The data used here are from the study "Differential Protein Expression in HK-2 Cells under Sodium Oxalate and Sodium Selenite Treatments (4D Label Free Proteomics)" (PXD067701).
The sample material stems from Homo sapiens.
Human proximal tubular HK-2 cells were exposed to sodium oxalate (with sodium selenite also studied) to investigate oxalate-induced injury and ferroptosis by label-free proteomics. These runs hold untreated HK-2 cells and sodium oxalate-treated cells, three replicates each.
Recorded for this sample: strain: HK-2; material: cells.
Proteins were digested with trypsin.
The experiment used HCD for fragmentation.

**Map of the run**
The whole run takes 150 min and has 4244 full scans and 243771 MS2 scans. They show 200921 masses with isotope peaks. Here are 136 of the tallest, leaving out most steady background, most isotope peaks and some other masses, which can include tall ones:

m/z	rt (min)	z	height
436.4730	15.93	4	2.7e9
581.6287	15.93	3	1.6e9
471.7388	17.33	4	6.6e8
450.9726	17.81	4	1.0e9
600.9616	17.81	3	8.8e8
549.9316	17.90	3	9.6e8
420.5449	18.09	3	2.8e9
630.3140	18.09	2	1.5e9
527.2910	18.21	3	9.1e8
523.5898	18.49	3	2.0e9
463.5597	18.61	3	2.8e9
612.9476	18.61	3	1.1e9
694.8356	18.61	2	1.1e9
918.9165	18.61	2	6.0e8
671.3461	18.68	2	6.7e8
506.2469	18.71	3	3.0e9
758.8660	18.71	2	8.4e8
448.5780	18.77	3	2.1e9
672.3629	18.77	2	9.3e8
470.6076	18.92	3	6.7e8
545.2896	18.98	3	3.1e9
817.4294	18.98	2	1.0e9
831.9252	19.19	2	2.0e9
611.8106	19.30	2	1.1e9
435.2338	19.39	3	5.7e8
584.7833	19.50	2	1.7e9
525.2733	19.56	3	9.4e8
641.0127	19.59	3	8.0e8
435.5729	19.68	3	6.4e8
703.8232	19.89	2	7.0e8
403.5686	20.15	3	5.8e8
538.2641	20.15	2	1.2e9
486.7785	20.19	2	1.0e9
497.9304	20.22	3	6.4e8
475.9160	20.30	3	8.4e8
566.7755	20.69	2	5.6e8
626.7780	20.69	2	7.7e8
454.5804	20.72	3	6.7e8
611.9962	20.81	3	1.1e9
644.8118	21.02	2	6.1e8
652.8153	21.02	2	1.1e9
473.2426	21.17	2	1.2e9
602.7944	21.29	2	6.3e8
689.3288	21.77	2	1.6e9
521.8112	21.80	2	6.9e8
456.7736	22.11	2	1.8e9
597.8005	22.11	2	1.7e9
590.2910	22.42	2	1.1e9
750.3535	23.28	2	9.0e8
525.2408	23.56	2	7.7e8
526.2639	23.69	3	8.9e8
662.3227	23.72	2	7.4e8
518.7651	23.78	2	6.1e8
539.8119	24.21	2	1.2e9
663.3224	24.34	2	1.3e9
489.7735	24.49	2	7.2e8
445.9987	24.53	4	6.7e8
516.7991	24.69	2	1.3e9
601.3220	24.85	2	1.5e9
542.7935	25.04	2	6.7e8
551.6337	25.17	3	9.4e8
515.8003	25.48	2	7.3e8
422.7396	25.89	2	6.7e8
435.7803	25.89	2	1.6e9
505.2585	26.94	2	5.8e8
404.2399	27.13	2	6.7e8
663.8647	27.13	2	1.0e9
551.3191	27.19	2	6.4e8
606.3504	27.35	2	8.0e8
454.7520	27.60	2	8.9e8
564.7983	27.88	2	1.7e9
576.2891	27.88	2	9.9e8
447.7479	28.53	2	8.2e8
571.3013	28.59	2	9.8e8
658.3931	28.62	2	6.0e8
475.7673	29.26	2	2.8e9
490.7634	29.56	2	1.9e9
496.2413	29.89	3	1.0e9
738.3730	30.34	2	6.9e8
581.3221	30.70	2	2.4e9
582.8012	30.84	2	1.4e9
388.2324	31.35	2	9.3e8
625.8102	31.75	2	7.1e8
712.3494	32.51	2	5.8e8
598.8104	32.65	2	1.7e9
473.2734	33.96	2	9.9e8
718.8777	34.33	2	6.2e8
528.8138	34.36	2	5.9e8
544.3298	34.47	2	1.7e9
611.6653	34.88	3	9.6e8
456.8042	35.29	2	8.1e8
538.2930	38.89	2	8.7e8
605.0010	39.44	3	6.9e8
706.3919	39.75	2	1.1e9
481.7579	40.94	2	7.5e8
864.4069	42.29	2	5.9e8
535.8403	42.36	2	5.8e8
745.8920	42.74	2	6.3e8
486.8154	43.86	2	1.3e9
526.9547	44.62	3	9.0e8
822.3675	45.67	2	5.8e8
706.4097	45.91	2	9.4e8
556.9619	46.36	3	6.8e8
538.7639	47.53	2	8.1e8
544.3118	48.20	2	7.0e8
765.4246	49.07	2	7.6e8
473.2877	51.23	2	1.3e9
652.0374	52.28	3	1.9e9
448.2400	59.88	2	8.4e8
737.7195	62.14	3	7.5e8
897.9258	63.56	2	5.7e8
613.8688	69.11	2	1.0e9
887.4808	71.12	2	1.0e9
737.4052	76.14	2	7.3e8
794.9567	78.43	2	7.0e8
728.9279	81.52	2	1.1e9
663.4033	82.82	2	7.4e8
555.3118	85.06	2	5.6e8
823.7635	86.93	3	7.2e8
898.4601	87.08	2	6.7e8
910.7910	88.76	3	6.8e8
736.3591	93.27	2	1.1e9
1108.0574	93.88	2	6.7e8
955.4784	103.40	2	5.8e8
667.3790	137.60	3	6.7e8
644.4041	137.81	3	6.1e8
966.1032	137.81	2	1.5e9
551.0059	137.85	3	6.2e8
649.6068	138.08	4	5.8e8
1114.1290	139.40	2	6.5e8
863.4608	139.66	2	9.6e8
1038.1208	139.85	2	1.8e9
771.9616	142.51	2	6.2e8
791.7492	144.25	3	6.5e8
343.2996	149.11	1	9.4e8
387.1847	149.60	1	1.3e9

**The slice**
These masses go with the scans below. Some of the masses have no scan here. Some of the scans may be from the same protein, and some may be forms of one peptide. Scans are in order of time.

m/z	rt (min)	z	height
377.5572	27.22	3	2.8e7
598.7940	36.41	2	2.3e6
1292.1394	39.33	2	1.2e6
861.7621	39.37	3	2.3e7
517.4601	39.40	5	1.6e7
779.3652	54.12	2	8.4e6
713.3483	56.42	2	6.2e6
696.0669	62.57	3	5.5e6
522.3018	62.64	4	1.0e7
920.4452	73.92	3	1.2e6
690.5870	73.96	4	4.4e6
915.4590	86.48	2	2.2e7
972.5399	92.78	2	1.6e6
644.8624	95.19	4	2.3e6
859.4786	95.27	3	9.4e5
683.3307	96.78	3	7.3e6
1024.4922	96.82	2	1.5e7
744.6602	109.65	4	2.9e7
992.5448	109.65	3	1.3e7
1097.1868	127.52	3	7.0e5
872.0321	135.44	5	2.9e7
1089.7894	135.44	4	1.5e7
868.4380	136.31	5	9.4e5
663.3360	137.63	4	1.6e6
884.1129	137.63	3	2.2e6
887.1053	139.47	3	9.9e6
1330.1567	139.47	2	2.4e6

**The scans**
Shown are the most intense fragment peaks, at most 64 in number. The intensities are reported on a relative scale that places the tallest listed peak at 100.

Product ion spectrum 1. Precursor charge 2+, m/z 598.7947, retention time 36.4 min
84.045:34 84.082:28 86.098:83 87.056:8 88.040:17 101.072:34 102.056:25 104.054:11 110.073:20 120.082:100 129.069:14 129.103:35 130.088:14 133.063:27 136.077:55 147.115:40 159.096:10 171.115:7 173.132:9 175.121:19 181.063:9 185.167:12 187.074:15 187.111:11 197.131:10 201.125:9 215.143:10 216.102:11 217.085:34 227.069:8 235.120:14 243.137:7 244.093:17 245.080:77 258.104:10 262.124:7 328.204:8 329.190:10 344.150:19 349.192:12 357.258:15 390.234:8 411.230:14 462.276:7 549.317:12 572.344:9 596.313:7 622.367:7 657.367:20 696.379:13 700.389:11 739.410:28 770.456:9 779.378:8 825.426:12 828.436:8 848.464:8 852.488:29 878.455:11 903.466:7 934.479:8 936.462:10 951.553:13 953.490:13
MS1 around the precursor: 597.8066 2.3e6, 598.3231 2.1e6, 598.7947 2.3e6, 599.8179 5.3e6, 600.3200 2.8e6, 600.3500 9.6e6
Peak labels: 84.05 (Imm-E-H2O), 84.08 (Imm-K-NH3), 86.10 (Imm-L/I), 88.04 (a1), 101.07 (Imm-Q), 102.06 (Imm-E), 104.05 (Imm-M), 120.08 (Imm-F), 129.10 (y1-H2O), 130.09 (y1-NH3), 147.12 (y1), 216.10 (a2), 227.07 (b2-NH3), 244.09 (b2), 349.19 (y3), 462.28 (y4), 549.32 (y5), 696.38 (y6), 825.43 (y7), 936.46 (y8-NH3), 953.49 (y8)
Top hit: DQQEFSIAMK
Reliability: 0.99
Protein: Intersectin-2 (ITSN2, Q9NZM3)

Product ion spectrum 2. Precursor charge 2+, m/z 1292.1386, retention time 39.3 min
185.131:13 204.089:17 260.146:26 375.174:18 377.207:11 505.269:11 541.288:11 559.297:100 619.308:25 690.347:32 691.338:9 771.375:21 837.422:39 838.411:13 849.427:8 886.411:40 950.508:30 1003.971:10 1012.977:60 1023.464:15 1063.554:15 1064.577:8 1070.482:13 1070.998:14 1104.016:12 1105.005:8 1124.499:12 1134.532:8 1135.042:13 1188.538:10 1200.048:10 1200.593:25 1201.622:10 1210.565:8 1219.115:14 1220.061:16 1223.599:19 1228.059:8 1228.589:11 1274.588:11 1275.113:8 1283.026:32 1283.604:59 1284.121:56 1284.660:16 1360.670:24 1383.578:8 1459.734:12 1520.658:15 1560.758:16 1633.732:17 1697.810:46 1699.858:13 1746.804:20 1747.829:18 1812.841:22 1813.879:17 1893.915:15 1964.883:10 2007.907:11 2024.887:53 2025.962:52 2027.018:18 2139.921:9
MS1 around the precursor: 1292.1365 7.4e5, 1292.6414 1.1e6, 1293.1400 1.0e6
Peak labels: 185.13 (b2), 377.21 (y3), 505.27 (y4), 541.29 (b5-H2O), 559.30 (b5), 619.31 (y5), 690.35 (y6), 771.38 (b7), 837.42 (y7), 849.43 (y14(2+)), 886.41 (b8), 950.51 (y8), 1003.97 (y17-H2O(2+)), 1012.98 (y17(2+)), 1023.46 (b9), 1070.48 (y18(2+)), 1104.02 (b19(2+)), 1124.50 (b10), 1134.53 (y19(2+)), 1135.04 (y19(2+)+i), 1200.05 (y20(2+)), 1210.57 (b21-NH3(2+)), 1283.60 (parent-NH3(2+)), 1360.67 (y11), 1383.58 (b12), 1459.73 (y12), 1520.66 (b13), 1560.76 (y13), 1633.73 (b14), 1697.81 (y14), 1746.80 (b15), 1812.84 (y15), 1893.92 (b16), 2007.91 (y17-NH3)
Top hit: AIMKDPDDHTVC(cam)HLLFANQTEK
Reliability: 0.99
Protein: NADH-cytochrome b5 reductase 3 (CYB5R3, P00387)

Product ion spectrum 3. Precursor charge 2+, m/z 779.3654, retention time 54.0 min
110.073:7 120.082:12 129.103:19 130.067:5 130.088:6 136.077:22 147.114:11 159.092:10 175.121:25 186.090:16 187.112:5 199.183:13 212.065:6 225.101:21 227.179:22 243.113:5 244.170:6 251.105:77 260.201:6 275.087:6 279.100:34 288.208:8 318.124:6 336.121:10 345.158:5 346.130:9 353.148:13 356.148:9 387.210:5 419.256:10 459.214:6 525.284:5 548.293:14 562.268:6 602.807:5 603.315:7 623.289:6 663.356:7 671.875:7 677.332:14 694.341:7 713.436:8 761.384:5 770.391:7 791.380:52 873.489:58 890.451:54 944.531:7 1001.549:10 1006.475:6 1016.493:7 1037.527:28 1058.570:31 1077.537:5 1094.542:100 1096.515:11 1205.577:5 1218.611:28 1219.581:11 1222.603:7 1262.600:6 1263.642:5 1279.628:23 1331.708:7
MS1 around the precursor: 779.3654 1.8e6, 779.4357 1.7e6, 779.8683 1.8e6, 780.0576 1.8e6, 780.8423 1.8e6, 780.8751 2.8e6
Peak labels: 120.08 (Imm-F), 136.08 (Imm-Y), 175.12 (y1), 186.09 (internal GQ), 243.11 (internal GQG), 251.11 (a2), 279.10 (b2), 288.21 (y2), 336.12 (b3), 548.29 (y4), 602.81 (y10-H2O(2+)), 677.33 (y5), 791.38 (y6), 890.45 (y7), 1037.53 (y8), 1094.54 (y9), 1205.58 (y10-NH3), 1222.60 (y10), 1262.60 (y11-NH3), 1279.63 (y11)
Top hit: DYGQGFVNEEMIR
Reliability: 0.99
Protein: NADH-cytochrome b5 reductase 3 (CYB5R3, P00387)

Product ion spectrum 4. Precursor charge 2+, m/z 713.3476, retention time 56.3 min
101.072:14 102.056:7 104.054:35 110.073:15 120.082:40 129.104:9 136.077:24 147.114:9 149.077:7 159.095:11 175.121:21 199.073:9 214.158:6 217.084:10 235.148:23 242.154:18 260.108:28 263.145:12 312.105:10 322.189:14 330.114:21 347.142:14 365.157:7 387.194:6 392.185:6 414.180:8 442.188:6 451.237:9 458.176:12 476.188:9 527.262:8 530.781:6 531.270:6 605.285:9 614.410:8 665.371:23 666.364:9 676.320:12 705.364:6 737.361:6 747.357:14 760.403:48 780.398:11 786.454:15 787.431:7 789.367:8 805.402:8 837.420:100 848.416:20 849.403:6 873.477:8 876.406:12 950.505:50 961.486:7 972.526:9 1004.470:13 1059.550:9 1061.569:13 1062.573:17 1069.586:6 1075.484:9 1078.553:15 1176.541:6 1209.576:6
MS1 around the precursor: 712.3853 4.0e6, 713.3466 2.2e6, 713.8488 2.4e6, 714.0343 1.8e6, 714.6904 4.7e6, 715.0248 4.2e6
Peak labels: 101.07 (Imm-Q), 102.06 (a1), 104.05 (Imm-M), 120.08 (Imm-F), 175.12 (y1), 199.07 (b2-H2O), 214.16 (internal QI-CO), 217.08 (b2), 242.15 (internal QI), 260.11 (internal MQ), 322.19 (y2), 330.11 (b3-H2O), 347.14 (internal SMQ), 387.19 (internal IGDT), 451.24 (y3), 458.18 (b4-H2O), 476.19 (b4), 530.78 (y9-H2O(2+)), 531.27 (y9-NH3(2+)), 665.37 (y5), 780.40 (y6), 837.42 (y7), 950.51 (y8), 1078.55 (y9)
Top hit: ESMQIGDTIEFR
Reliability: 0.99
Protein: NADH-cytochrome b5 reductase 3 (CYB5R3, P00387)

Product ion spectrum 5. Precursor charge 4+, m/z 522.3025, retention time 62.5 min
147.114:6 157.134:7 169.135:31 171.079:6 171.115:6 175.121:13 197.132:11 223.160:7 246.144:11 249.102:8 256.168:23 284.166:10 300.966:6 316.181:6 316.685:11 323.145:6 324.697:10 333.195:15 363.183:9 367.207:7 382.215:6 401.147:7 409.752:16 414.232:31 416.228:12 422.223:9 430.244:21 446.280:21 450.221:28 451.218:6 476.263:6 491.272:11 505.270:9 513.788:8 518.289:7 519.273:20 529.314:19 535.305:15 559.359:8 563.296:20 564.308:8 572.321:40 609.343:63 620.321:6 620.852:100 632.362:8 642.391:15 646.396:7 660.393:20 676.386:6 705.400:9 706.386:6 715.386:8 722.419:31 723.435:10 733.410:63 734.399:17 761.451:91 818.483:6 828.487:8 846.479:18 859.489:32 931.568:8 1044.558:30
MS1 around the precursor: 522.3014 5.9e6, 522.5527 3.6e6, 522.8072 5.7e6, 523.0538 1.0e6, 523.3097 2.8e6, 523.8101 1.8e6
Peak labels: 169.14 (internal PV-CO), 171.12 (internal LG), 175.12 (y1), 197.13 (internal PV), 333.20 (y3), 363.18 (internal PQH), 367.21 (b7(2+)), 382.22 (internal PVGQ), 414.23 (y11(3+)), 430.24 (y7(2+)), 446.28 (y4), 450.22 (b4), 476.26 (internal PQHI), 513.79 (y9-H2O(2+)), 519.27 (internal PVGQH), 535.31 (a5), 563.30 (b5), 572.32 (y10(2+)), 609.34 (y5), 620.85 (y11(2+)), 632.36 (internal PVGQHI), 676.39 (b6), 705.40 (y6-NH3), 715.39 (b7-H2O), 722.42 (y6), 733.41 (b7), 828.49 (b8-H2O), 846.48 (b8), 859.49 (y7), 1044.56 (y9)
Top hit: SPQHILGLPVGQHIYLSAR
Reliability: 0.99
Protein: NADH-cytochrome b5 reductase 3 (CYB5R3, P00387)

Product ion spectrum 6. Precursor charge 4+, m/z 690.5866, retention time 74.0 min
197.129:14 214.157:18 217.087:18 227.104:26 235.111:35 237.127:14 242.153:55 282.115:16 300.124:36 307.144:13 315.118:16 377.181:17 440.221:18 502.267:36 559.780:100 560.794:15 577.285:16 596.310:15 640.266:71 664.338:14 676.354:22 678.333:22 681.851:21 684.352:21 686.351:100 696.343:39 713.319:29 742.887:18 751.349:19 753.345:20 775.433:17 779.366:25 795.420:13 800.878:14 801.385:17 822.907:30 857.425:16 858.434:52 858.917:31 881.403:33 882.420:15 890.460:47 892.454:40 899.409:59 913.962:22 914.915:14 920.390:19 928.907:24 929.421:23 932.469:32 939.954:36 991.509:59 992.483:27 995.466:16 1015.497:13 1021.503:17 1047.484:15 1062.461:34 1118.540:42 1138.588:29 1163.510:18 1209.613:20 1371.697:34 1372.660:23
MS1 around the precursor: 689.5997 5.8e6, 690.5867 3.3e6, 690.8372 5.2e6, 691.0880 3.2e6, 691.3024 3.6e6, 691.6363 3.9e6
Peak labels: 315.12 (b3), 440.22 (internal PNLD), 502.27 (y4), 640.27 (b6), 678.33 (y6-H2O), 686.35 (y12(2+)), 696.34 (y6), 742.89 (y13(2+)), 753.35 (b7), 795.42 (y7), 822.91 (y14(2+)), 858.43 (y15(2+)), 881.40 (b8), 932.47 (y8), 939.95 (y16(2+)), 995.47 (y17-NH3(2+)), 1047.48 (y9), 1371.70 (y12)
Top hit: C(cam)GPPPMIQYAC(cam)LPNLDHVGHPTER
Reliability: 0.99
Protein: NADH-cytochrome b5 reductase 3 (CYB5R3, P00387)

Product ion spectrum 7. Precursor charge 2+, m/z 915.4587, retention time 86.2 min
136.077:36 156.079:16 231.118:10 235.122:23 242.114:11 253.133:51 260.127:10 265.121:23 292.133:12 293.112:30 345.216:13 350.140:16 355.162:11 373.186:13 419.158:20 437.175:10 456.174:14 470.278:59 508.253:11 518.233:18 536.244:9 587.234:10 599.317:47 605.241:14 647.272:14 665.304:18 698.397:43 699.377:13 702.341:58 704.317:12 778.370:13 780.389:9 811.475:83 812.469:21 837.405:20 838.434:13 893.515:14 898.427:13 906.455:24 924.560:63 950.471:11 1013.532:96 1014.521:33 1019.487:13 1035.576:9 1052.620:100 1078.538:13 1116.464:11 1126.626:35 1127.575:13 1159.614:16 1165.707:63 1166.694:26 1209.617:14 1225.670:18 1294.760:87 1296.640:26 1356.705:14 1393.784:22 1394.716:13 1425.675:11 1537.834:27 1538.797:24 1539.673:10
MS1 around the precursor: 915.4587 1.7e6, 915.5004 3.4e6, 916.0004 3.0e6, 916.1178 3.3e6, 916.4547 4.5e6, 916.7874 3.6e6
Peak labels: 136.08 (Imm-Y), 292.13 (b2), 780.39 (y6), 837.41 (y7), 906.46 (parent-H2O(2+)), 1078.54 (y9), 1209.62 (y10), 1296.64 (y11), 1425.68 (y12)
Top hit: QYLESMQIGDTIEFR
Reliability: 0.50
Protein: NADH-cytochrome b5 reductase 3 (CYB5R3, P00387), if the peptide is right

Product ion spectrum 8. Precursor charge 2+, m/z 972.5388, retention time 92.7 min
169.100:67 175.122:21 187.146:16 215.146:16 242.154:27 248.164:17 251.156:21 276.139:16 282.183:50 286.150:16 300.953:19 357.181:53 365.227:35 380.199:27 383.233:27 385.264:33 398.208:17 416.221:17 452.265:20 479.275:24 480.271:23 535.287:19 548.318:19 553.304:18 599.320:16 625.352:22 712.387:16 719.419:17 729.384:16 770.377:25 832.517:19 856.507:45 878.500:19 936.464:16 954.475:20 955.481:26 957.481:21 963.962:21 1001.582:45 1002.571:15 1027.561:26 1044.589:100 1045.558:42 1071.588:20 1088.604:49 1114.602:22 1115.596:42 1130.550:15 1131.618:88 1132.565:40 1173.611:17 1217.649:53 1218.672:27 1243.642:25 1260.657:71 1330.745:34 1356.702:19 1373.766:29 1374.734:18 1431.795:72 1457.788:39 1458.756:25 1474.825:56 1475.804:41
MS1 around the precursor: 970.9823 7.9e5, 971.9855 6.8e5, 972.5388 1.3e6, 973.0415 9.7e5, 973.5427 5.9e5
Peak labels: 175.12 (y1), 282.18 (internal PAI), 357.18 (b4), 383.23 (internal TPAI), 385.26 (y3), 548.32 (y4), 553.30 (b6-H2O), 719.42 (y5), 729.38 (y12-NH3(2+)), 832.52 (y6), 878.50 (y15(2+)), 1027.56 (y8-NH3), 1044.59 (y8), 1114.60 (y9-NH3), 1131.62 (y9), 1243.64 (y10-NH3), 1260.66 (y10), 1356.70 (y11-NH3), 1373.77 (y11), 1457.79 (y12-NH3), 1474.83 (y12)
Top hit: STPAITLESPDIK(carb)YPLR
Reliability: 0.90
Protein: NADH-cytochrome b5 reductase 3 (CYB5R3, P00387)

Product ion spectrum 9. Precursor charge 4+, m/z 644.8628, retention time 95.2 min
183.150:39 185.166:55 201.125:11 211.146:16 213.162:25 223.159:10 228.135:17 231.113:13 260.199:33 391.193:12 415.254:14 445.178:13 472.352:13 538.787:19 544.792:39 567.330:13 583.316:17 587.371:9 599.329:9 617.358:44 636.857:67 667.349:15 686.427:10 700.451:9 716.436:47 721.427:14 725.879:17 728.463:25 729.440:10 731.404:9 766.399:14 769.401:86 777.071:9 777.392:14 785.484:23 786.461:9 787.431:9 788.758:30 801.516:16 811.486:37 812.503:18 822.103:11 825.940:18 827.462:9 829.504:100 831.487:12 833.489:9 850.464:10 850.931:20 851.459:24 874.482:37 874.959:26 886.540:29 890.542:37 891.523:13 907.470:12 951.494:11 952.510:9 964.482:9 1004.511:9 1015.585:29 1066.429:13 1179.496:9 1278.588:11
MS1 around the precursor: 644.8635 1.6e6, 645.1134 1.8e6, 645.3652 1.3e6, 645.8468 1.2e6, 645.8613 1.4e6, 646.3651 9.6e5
Peak labels: 185.17 (a2), 213.16 (b2), 260.20 (y2), 415.25 (b7(2+)), 472.35 (y4), 567.33 (y10(2+)), 583.32 (y16(3+)), 725.88 (y13(2+)), 769.40 (y14(2+)), 788.76 (y21(3+)), 811.49 (b7-H2O), 825.94 (y15(2+)), 829.50 (b7), 890.54 (y8)
Top hit: LVVRPYTPISSDDDKGFVDLVIK
Reliability: 0.90
Protein: NADH-cytochrome b5 reductase 3 (CYB5R3, P00387)

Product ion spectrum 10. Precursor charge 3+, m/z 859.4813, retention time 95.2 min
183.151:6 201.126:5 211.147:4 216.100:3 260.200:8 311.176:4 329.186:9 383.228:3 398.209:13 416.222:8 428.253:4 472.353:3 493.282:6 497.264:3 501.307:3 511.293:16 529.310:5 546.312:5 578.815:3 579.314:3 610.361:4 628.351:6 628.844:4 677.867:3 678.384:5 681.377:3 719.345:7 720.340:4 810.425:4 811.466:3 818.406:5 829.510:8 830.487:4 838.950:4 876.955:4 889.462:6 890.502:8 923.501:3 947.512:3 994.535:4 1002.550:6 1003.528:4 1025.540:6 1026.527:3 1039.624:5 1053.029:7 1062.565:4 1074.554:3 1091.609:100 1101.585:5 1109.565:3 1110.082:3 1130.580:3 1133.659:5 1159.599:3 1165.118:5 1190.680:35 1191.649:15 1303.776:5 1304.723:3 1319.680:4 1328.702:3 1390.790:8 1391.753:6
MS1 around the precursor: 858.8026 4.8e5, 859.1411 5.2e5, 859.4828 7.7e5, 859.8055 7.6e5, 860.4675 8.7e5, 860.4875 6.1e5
Peak labels: 260.20 (y2), 472.35 (y4), 501.31 (y9-NH3(2+)), 1039.62 (b9), 1053.03 (b19(2+)), 1109.57 (b20(2+)), 1133.66 (y10), 1328.70 (b12)
Top hit: LVVRPYTPISSDDDKGFVDLVIK
Reliability: 0.55
Protein: NADH-cytochrome b5 reductase 3 (CYB5R3, P00387), if the peptide is right

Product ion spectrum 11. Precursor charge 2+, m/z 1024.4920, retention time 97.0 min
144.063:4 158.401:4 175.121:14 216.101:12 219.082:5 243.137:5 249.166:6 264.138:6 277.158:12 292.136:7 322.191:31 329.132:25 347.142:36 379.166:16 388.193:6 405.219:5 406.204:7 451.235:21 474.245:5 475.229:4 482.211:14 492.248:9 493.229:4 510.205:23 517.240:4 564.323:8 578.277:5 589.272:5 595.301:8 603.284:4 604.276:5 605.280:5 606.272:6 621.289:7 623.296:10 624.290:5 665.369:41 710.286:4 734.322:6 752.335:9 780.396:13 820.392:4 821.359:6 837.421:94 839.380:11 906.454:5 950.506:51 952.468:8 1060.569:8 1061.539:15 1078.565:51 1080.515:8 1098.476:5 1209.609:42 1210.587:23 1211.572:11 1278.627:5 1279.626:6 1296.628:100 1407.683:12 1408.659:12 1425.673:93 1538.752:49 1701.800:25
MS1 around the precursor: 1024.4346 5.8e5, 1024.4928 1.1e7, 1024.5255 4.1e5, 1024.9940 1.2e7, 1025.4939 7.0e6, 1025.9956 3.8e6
Against scan 4, the neutral mass is about 622.29 Da heavier. Shared peaks include scan 4's y1, y2, y3, y5, y6, y7, y8 and y9. Moved by the same mass: that scan's b2 to 839.38 (b7 here), b4 to 1098.48 (b9 here).
Peak labels: 175.12 (y1), 216.10 (internal SQ), 219.08 (b2), 243.14 (internal LE), 277.16 (internal YL), 322.19 (y2), 329.13 (b3-H2O), 347.14 (b3), 379.17 (internal SQY), 388.19 (internal YLE-H2O), 405.22 (internal QYL), 406.20 (internal YLE), 451.24 (y3), 482.21 (a4), 492.25 (internal SQYL), 510.21 (b4), 564.32 (y4), 595.30 (a5), 605.28 (b5-H2O), 606.27 (b5-NH3), 623.30 (b5), 665.37 (y5), 734.32 (b6-H2O), 752.34 (b6), 780.40 (y6), 820.39 (y7-NH3), 821.36 (b7-H2O), 837.42 (y7), 839.38 (b7), 906.45 (y15-H2O(2+)), 950.51 (y8), 1061.54 (y9-NH3), 1078.57 (y9), 1098.48 (b9), 1209.61 (y10), 1211.57 (b10), 1278.63 (y11-H2O), 1279.63 (y11-NH3), 1296.63 (y11), 1407.68 (y12-H2O), 1408.66 (y12-NH3), 1425.67 (y12), 1538.75 (y13)
Top hit: MSQYLESMQIGDTIEFR
Reliability: 0.99
Protein: NADH-cytochrome b5 reductase 3 (CYB5R3, P00387)

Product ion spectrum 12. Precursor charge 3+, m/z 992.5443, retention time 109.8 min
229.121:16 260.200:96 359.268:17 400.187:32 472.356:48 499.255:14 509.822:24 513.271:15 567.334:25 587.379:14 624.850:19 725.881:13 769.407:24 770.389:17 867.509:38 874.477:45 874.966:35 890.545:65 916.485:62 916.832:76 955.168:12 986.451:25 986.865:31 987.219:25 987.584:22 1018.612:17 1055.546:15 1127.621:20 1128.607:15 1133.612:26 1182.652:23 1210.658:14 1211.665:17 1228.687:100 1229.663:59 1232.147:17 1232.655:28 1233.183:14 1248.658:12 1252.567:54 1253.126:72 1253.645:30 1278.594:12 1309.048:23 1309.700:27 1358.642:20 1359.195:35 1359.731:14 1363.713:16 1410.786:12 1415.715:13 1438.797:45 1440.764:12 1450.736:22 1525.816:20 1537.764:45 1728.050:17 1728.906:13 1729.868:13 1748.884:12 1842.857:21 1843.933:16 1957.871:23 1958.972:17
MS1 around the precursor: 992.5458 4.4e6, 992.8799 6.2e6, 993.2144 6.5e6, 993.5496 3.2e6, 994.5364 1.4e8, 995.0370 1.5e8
Compared with scan 9, this peptide measures about 399.19 Da heavier. Recurring here: that scan's y2, y4, y8, y10(2+), y13(2+) and y14(2+). Shifted by that mass: scan 9's b7 to 1228.69 (b11 here).
Peak labels: 229.12 (b2), 260.20 (y2), 359.27 (y3), 400.19 (b4), 472.36 (y4), 509.82 (y9(2+)), 513.27 (b5), 567.33 (y10(2+)), 587.38 (y5), 624.85 (y11(2+)), 725.88 (y13(2+)), 769.41 (y14(2+)), 867.51 (b8), 874.48 (y16(2+)), 890.55 (y8), 916.49 (y17-NH3(2+)), 986.87 (parent-NH3(3+)), 1018.61 (y9), 1127.62 (b10), 1182.65 (y21(2+)), 1210.66 (b11-H2O), 1211.67 (b11-NH3), 1228.69 (b11), 1232.15 (y22(2+)), 1232.66 (y22(2+)+i), 1363.71 (y12), 1438.80 (b13), 1450.74 (y13), 1525.82 (b14), 1537.76 (y14), 1729.87 (y16-H2O)
Top hit: IDGNLVVRPYTPISSDDDKGFVDLVIK
Reliability: 0.99
Protein: NADH-cytochrome b5 reductase 3 (CYB5R3, P00387)

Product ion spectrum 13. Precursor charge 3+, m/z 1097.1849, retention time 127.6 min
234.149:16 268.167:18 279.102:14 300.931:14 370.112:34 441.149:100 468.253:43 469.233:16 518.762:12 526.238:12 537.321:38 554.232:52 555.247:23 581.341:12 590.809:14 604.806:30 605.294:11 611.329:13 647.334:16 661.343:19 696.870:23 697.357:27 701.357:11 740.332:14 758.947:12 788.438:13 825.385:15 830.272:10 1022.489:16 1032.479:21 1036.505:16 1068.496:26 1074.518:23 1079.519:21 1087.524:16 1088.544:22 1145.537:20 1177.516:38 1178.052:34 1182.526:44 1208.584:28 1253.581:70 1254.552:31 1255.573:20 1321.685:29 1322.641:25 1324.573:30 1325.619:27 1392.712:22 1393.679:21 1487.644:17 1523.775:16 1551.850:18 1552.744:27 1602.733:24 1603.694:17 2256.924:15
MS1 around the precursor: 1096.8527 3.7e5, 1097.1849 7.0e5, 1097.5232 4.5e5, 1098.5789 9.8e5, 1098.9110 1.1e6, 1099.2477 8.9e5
Peak labels: 234.15 (y2), 468.25 (y4), 526.24 (y9-NH3(2+)), 581.34 (y5), 604.81 (b11(2+)), 661.34 (b12(2+)), 696.87 (b13(2+)), 825.39 (y7), 1032.48 (y18-NH3(2+)), 1068.50 (y9), 1145.54 (y20-H2O(2+)), 1182.53 (y10), 1208.58 (b11), 1253.58 (y11), 1321.69 (b12), 1392.71 (b13), 1487.64 (y13), 1523.78 (b14), 1602.73 (y14)
Top hit: ATPAFHPVC(cam)QVIAMYDYAANNEDELSFSK picked at isotope +1
Reliability: 0.80
Alternatives: ATPAFHPVC(cam)QVIAMYDYAAN(deam)NEDELSFSK, probability 0.10
The extra dalton could be deamidation or an isotope peak.
Protein: Intersectin-2 (ITSN2, Q9NZM3)

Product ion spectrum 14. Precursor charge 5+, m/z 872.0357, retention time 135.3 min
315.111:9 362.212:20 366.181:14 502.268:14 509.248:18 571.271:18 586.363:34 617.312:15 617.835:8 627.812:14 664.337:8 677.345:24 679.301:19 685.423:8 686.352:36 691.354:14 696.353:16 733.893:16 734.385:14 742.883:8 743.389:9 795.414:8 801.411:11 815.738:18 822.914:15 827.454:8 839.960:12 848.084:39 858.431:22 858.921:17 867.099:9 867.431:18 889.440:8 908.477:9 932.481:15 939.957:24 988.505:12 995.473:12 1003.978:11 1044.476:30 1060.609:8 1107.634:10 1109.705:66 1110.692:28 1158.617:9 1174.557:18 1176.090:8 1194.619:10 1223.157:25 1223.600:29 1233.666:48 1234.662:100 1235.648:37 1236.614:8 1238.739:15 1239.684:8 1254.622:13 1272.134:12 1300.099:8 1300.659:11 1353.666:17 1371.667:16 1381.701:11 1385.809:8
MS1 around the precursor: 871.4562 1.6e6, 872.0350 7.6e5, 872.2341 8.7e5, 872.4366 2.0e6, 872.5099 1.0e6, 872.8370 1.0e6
Relative to scan 6, this peptide measures about 1596.82 Da heavier. The peaks in common include that scan's y7, y8, y12, y12(2+), y13(2+), y14(2+), y15(2+) and y16(2+).
Peak labels: 366.18 (b3), 502.27 (y4), 571.27 (b10(2+)), 627.81 (b11(2+)), 677.35 (b12(2+)), 679.30 (internal PPPEEE), 686.35 (y12(2+)), 696.35 (y6), 733.89 (b13(2+)), 734.39 (y13-NH3(2+)), 742.88 (y13(2+)), 743.39 (y13(2+)+i), 795.41 (y7), 815.74 (y21(3+)), 822.91 (y14(2+)), 848.08 (y22(3+)), 858.43 (y15(2+)), 867.10 (y23(3+)), 867.43 (y23(3+)+i), 932.48 (y8), 939.96 (y16(2+)), 995.47 (y17-NH3(2+)), 1003.98 (y17(2+)), 1044.48 (b9), 1174.56 (y20(2+)), 1236.61 (b11-H2O), 1254.62 (b11), 1353.67 (b12), 1371.67 (y12)
Top hit: DHLPPPEEEPLVLMC(cam)GPPPMIQYAC(cam)LPNLDHVGHPTER
Reliability: 0.99
Protein: NADH-cytochrome b5 reductase 3 (CYB5R3, P00387)

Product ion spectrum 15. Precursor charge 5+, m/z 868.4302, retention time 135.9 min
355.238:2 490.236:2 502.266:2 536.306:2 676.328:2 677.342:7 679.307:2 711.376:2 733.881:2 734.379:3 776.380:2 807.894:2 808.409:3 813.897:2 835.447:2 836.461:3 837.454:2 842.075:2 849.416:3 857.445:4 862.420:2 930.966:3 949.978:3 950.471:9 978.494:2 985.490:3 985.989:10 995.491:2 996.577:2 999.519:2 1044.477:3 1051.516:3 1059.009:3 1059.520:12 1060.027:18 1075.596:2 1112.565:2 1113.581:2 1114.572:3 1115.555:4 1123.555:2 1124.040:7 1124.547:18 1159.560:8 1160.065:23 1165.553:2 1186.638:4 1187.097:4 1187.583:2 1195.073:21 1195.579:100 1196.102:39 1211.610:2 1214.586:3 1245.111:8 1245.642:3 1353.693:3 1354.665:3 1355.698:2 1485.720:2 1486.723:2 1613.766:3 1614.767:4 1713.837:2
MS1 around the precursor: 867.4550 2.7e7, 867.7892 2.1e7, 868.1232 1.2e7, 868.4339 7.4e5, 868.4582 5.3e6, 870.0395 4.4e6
Peak labels: 502.27 (y4), 677.34 (b12(2+)), 679.31 (y6-NH3), 733.88 (b13(2+)), 734.38 (b13(2+)+i), 813.90 (y14(2+)), 842.08 (y22(3+)), 849.42 (y15(2+)), 1044.48 (b9), 1051.52 (y18(2+)), 1124.55 (y10-H2O), 1165.55 (y20(2+)), 1353.69 (b12)
Top hit: DHLPPPEEEPLVLMC(cam)GPPPMIQYAC(cam)LPNLD(-h2o)HVGHPTER
Reliability: 0.30
Protein: NADH-cytochrome b5 reductase 3 (CYB5R3, P00387), if the peptide is right

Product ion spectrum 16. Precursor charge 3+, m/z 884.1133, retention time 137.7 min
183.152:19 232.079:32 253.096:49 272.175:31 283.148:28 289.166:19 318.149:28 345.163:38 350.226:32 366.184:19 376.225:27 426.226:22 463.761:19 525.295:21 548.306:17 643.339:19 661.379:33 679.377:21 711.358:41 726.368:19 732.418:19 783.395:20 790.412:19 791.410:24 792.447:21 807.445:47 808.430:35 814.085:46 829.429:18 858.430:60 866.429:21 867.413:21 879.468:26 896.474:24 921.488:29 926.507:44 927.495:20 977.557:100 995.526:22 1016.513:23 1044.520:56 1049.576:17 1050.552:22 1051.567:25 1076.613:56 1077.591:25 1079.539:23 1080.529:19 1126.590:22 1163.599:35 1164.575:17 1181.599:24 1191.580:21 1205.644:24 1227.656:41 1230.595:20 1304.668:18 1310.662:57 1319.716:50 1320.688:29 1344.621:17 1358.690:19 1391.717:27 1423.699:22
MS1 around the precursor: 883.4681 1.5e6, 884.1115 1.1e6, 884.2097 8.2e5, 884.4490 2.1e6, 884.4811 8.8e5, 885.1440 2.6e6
Peak labels: 253.10 (b2), 289.17 (y3), 366.18 (b3), 426.23 (y4), 525.30 (y5), 661.38 (b6-H2O), 679.38 (b6), 711.36 (y7), 792.45 (b7), 858.43 (y8), 921.49 (b8), 1044.52 (y9), 1049.58 (b9), 1181.60 (b19(2+)), 1230.60 (y10), 1344.62 (y11)
Top hit: HDIITVLEQQENWWFGEVHGGR
Reliability: 0.99
Protein: Intersectin-2 (ITSN2, Q9NZM3)

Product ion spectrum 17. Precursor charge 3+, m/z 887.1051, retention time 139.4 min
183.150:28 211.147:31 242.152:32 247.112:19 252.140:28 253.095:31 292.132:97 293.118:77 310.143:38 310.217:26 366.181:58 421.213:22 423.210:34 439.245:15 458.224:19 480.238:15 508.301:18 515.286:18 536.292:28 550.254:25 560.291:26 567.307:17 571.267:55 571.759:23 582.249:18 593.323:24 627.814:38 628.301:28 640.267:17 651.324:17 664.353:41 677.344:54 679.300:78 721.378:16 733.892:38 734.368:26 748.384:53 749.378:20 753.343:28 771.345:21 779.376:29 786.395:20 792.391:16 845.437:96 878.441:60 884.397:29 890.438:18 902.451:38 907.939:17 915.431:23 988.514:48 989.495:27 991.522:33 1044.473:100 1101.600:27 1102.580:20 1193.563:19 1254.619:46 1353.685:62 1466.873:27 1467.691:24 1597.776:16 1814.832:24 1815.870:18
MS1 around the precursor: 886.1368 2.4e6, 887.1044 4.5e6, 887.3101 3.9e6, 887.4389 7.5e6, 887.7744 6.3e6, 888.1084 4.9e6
Relative to scan 14, the neutral mass is about 1696.85 Da lighter. Shared peaks include scan 14's b3, b9, b10(2+), b11, b11(2+), b12, b12(2+) and b13(2+).
Peak labels: 183.15 (internal LP-CO), 211.15 (internal LP), 242.15 (internal IQ), 253.10 (b2), 292.13 (y2-H2O), 293.12 (y2-NH3), 310.14 (y2), 310.22 (internal PLV), 366.18 (b3), 421.21 (internal PPPE), 423.21 (internal PPPM), 439.25 (internal PPMI), 458.22 (b8(2+)), 550.25 (internal PPPEE), 560.29 (b5), 571.27 (b10(2+)), 582.25 (internal PPEEE), 627.81 (b11(2+)), 651.32 (y5), 664.35 (internal PPPMIQ), 677.34 (b12(2+)), 679.30 (internal PPPEEE), 733.89 (b13(2+)), 748.38 (y6), 786.40 (b7), 845.44 (y7), 902.45 (y8), 907.94 (b16(2+)), 915.43 (b8), 1044.47 (b9), 1254.62 (b11), 1353.69 (b12), 1597.78 (b14), 1814.83 (b16)
Top hit: DHLPPPEEEPLVLMC(cam)GPPPMIQY
Reliability: 0.99
Protein: NADH-cytochrome b5 reductase 3 (CYB5R3, P00387)

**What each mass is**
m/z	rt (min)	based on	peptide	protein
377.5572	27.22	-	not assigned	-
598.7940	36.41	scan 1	DQQEFSIAMK	ITSN2
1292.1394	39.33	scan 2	AIMKDPDDHTVC(cam)HLLFANQTEK	CYB5R3
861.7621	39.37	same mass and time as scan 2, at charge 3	AIMKDPDDHTVC(cam)HLLFANQTEK	CYB5R3
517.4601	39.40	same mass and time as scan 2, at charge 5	AIMKDPDDHTVC(cam)HLLFANQTEK	CYB5R3
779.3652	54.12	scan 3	DYGQGFVNEEMIR	CYB5R3
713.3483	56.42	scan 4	ESMQIGDTIEFR	CYB5R3
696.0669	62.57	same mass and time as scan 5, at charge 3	SPQHILGLPVGQHIYLSAR	CYB5R3
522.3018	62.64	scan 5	SPQHILGLPVGQHIYLSAR	CYB5R3
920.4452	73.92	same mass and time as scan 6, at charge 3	C(cam)GPPPMIQYAC(cam)LPNLDHVGHPTER	CYB5R3
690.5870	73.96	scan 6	C(cam)GPPPMIQYAC(cam)LPNLDHVGHPTER	CYB5R3
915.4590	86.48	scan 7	QYLESMQIGDTIEFR (only a guess)	CYB5R3, if the peptide is right
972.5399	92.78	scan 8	STPAITLESPDIK(carb)YPLR	CYB5R3
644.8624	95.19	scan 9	LVVRPYTPISSDDDKGFVDLVIK	CYB5R3
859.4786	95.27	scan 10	LVVRPYTPISSDDDKGFVDLVIK (uncertain)	CYB5R3, if the peptide is right
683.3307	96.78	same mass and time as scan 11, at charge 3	MSQYLESMQIGDTIEFR	CYB5R3
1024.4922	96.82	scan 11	MSQYLESMQIGDTIEFR	CYB5R3
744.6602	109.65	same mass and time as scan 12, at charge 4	IDGNLVVRPYTPISSDDDKGFVDLVIK	CYB5R3
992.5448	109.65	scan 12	IDGNLVVRPYTPISSDDDKGFVDLVIK	CYB5R3
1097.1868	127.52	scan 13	ATPAFHPVC(cam)QVIAMYDYAANNEDELSFSK picked at isotope +1 (uncertain)	ITSN2
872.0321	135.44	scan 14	DHLPPPEEEPLVLMC(cam)GPPPMIQYAC(cam)LPNLDHVGHPTER	CYB5R3
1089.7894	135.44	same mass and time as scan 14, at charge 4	DHLPPPEEEPLVLMC(cam)GPPPMIQYAC(cam)LPNLDHVGHPTER	CYB5R3
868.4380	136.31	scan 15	DHLPPPEEEPLVLMC(cam)GPPPMIQYAC(cam)LPNLD(-h2o)HVGHPTER (only a guess)	CYB5R3, if the peptide is right
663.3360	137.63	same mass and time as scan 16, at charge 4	HDIITVLEQQENWWFGEVHGGR	ITSN2
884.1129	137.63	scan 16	HDIITVLEQQENWWFGEVHGGR	ITSN2
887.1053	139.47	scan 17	DHLPPPEEEPLVLMC(cam)GPPPMIQY	CYB5R3
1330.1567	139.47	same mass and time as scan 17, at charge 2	DHLPPPEEEPLVLMC(cam)GPPPMIQY	CYB5R3

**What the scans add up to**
- Scans 1, 13 and 16: 3 peptides of Intersectin-2 (ITSN2, Q9NZM3). These scans cover residues 75-84, 922-943 and 1122-1150 of its 1697 residues.
- Scans 2, 3, 4, 5, 6, 8, 9, 11, 12, 14 and 17: 11 peptides of NADH-cytochrome b5 reductase 3 (CYB5R3, P00387). These scans cover residues 30-46, 66-111, 127-143, 193-214 and 247-297 of its 301 residues. Scans 7, 10 and 15 may belong here too.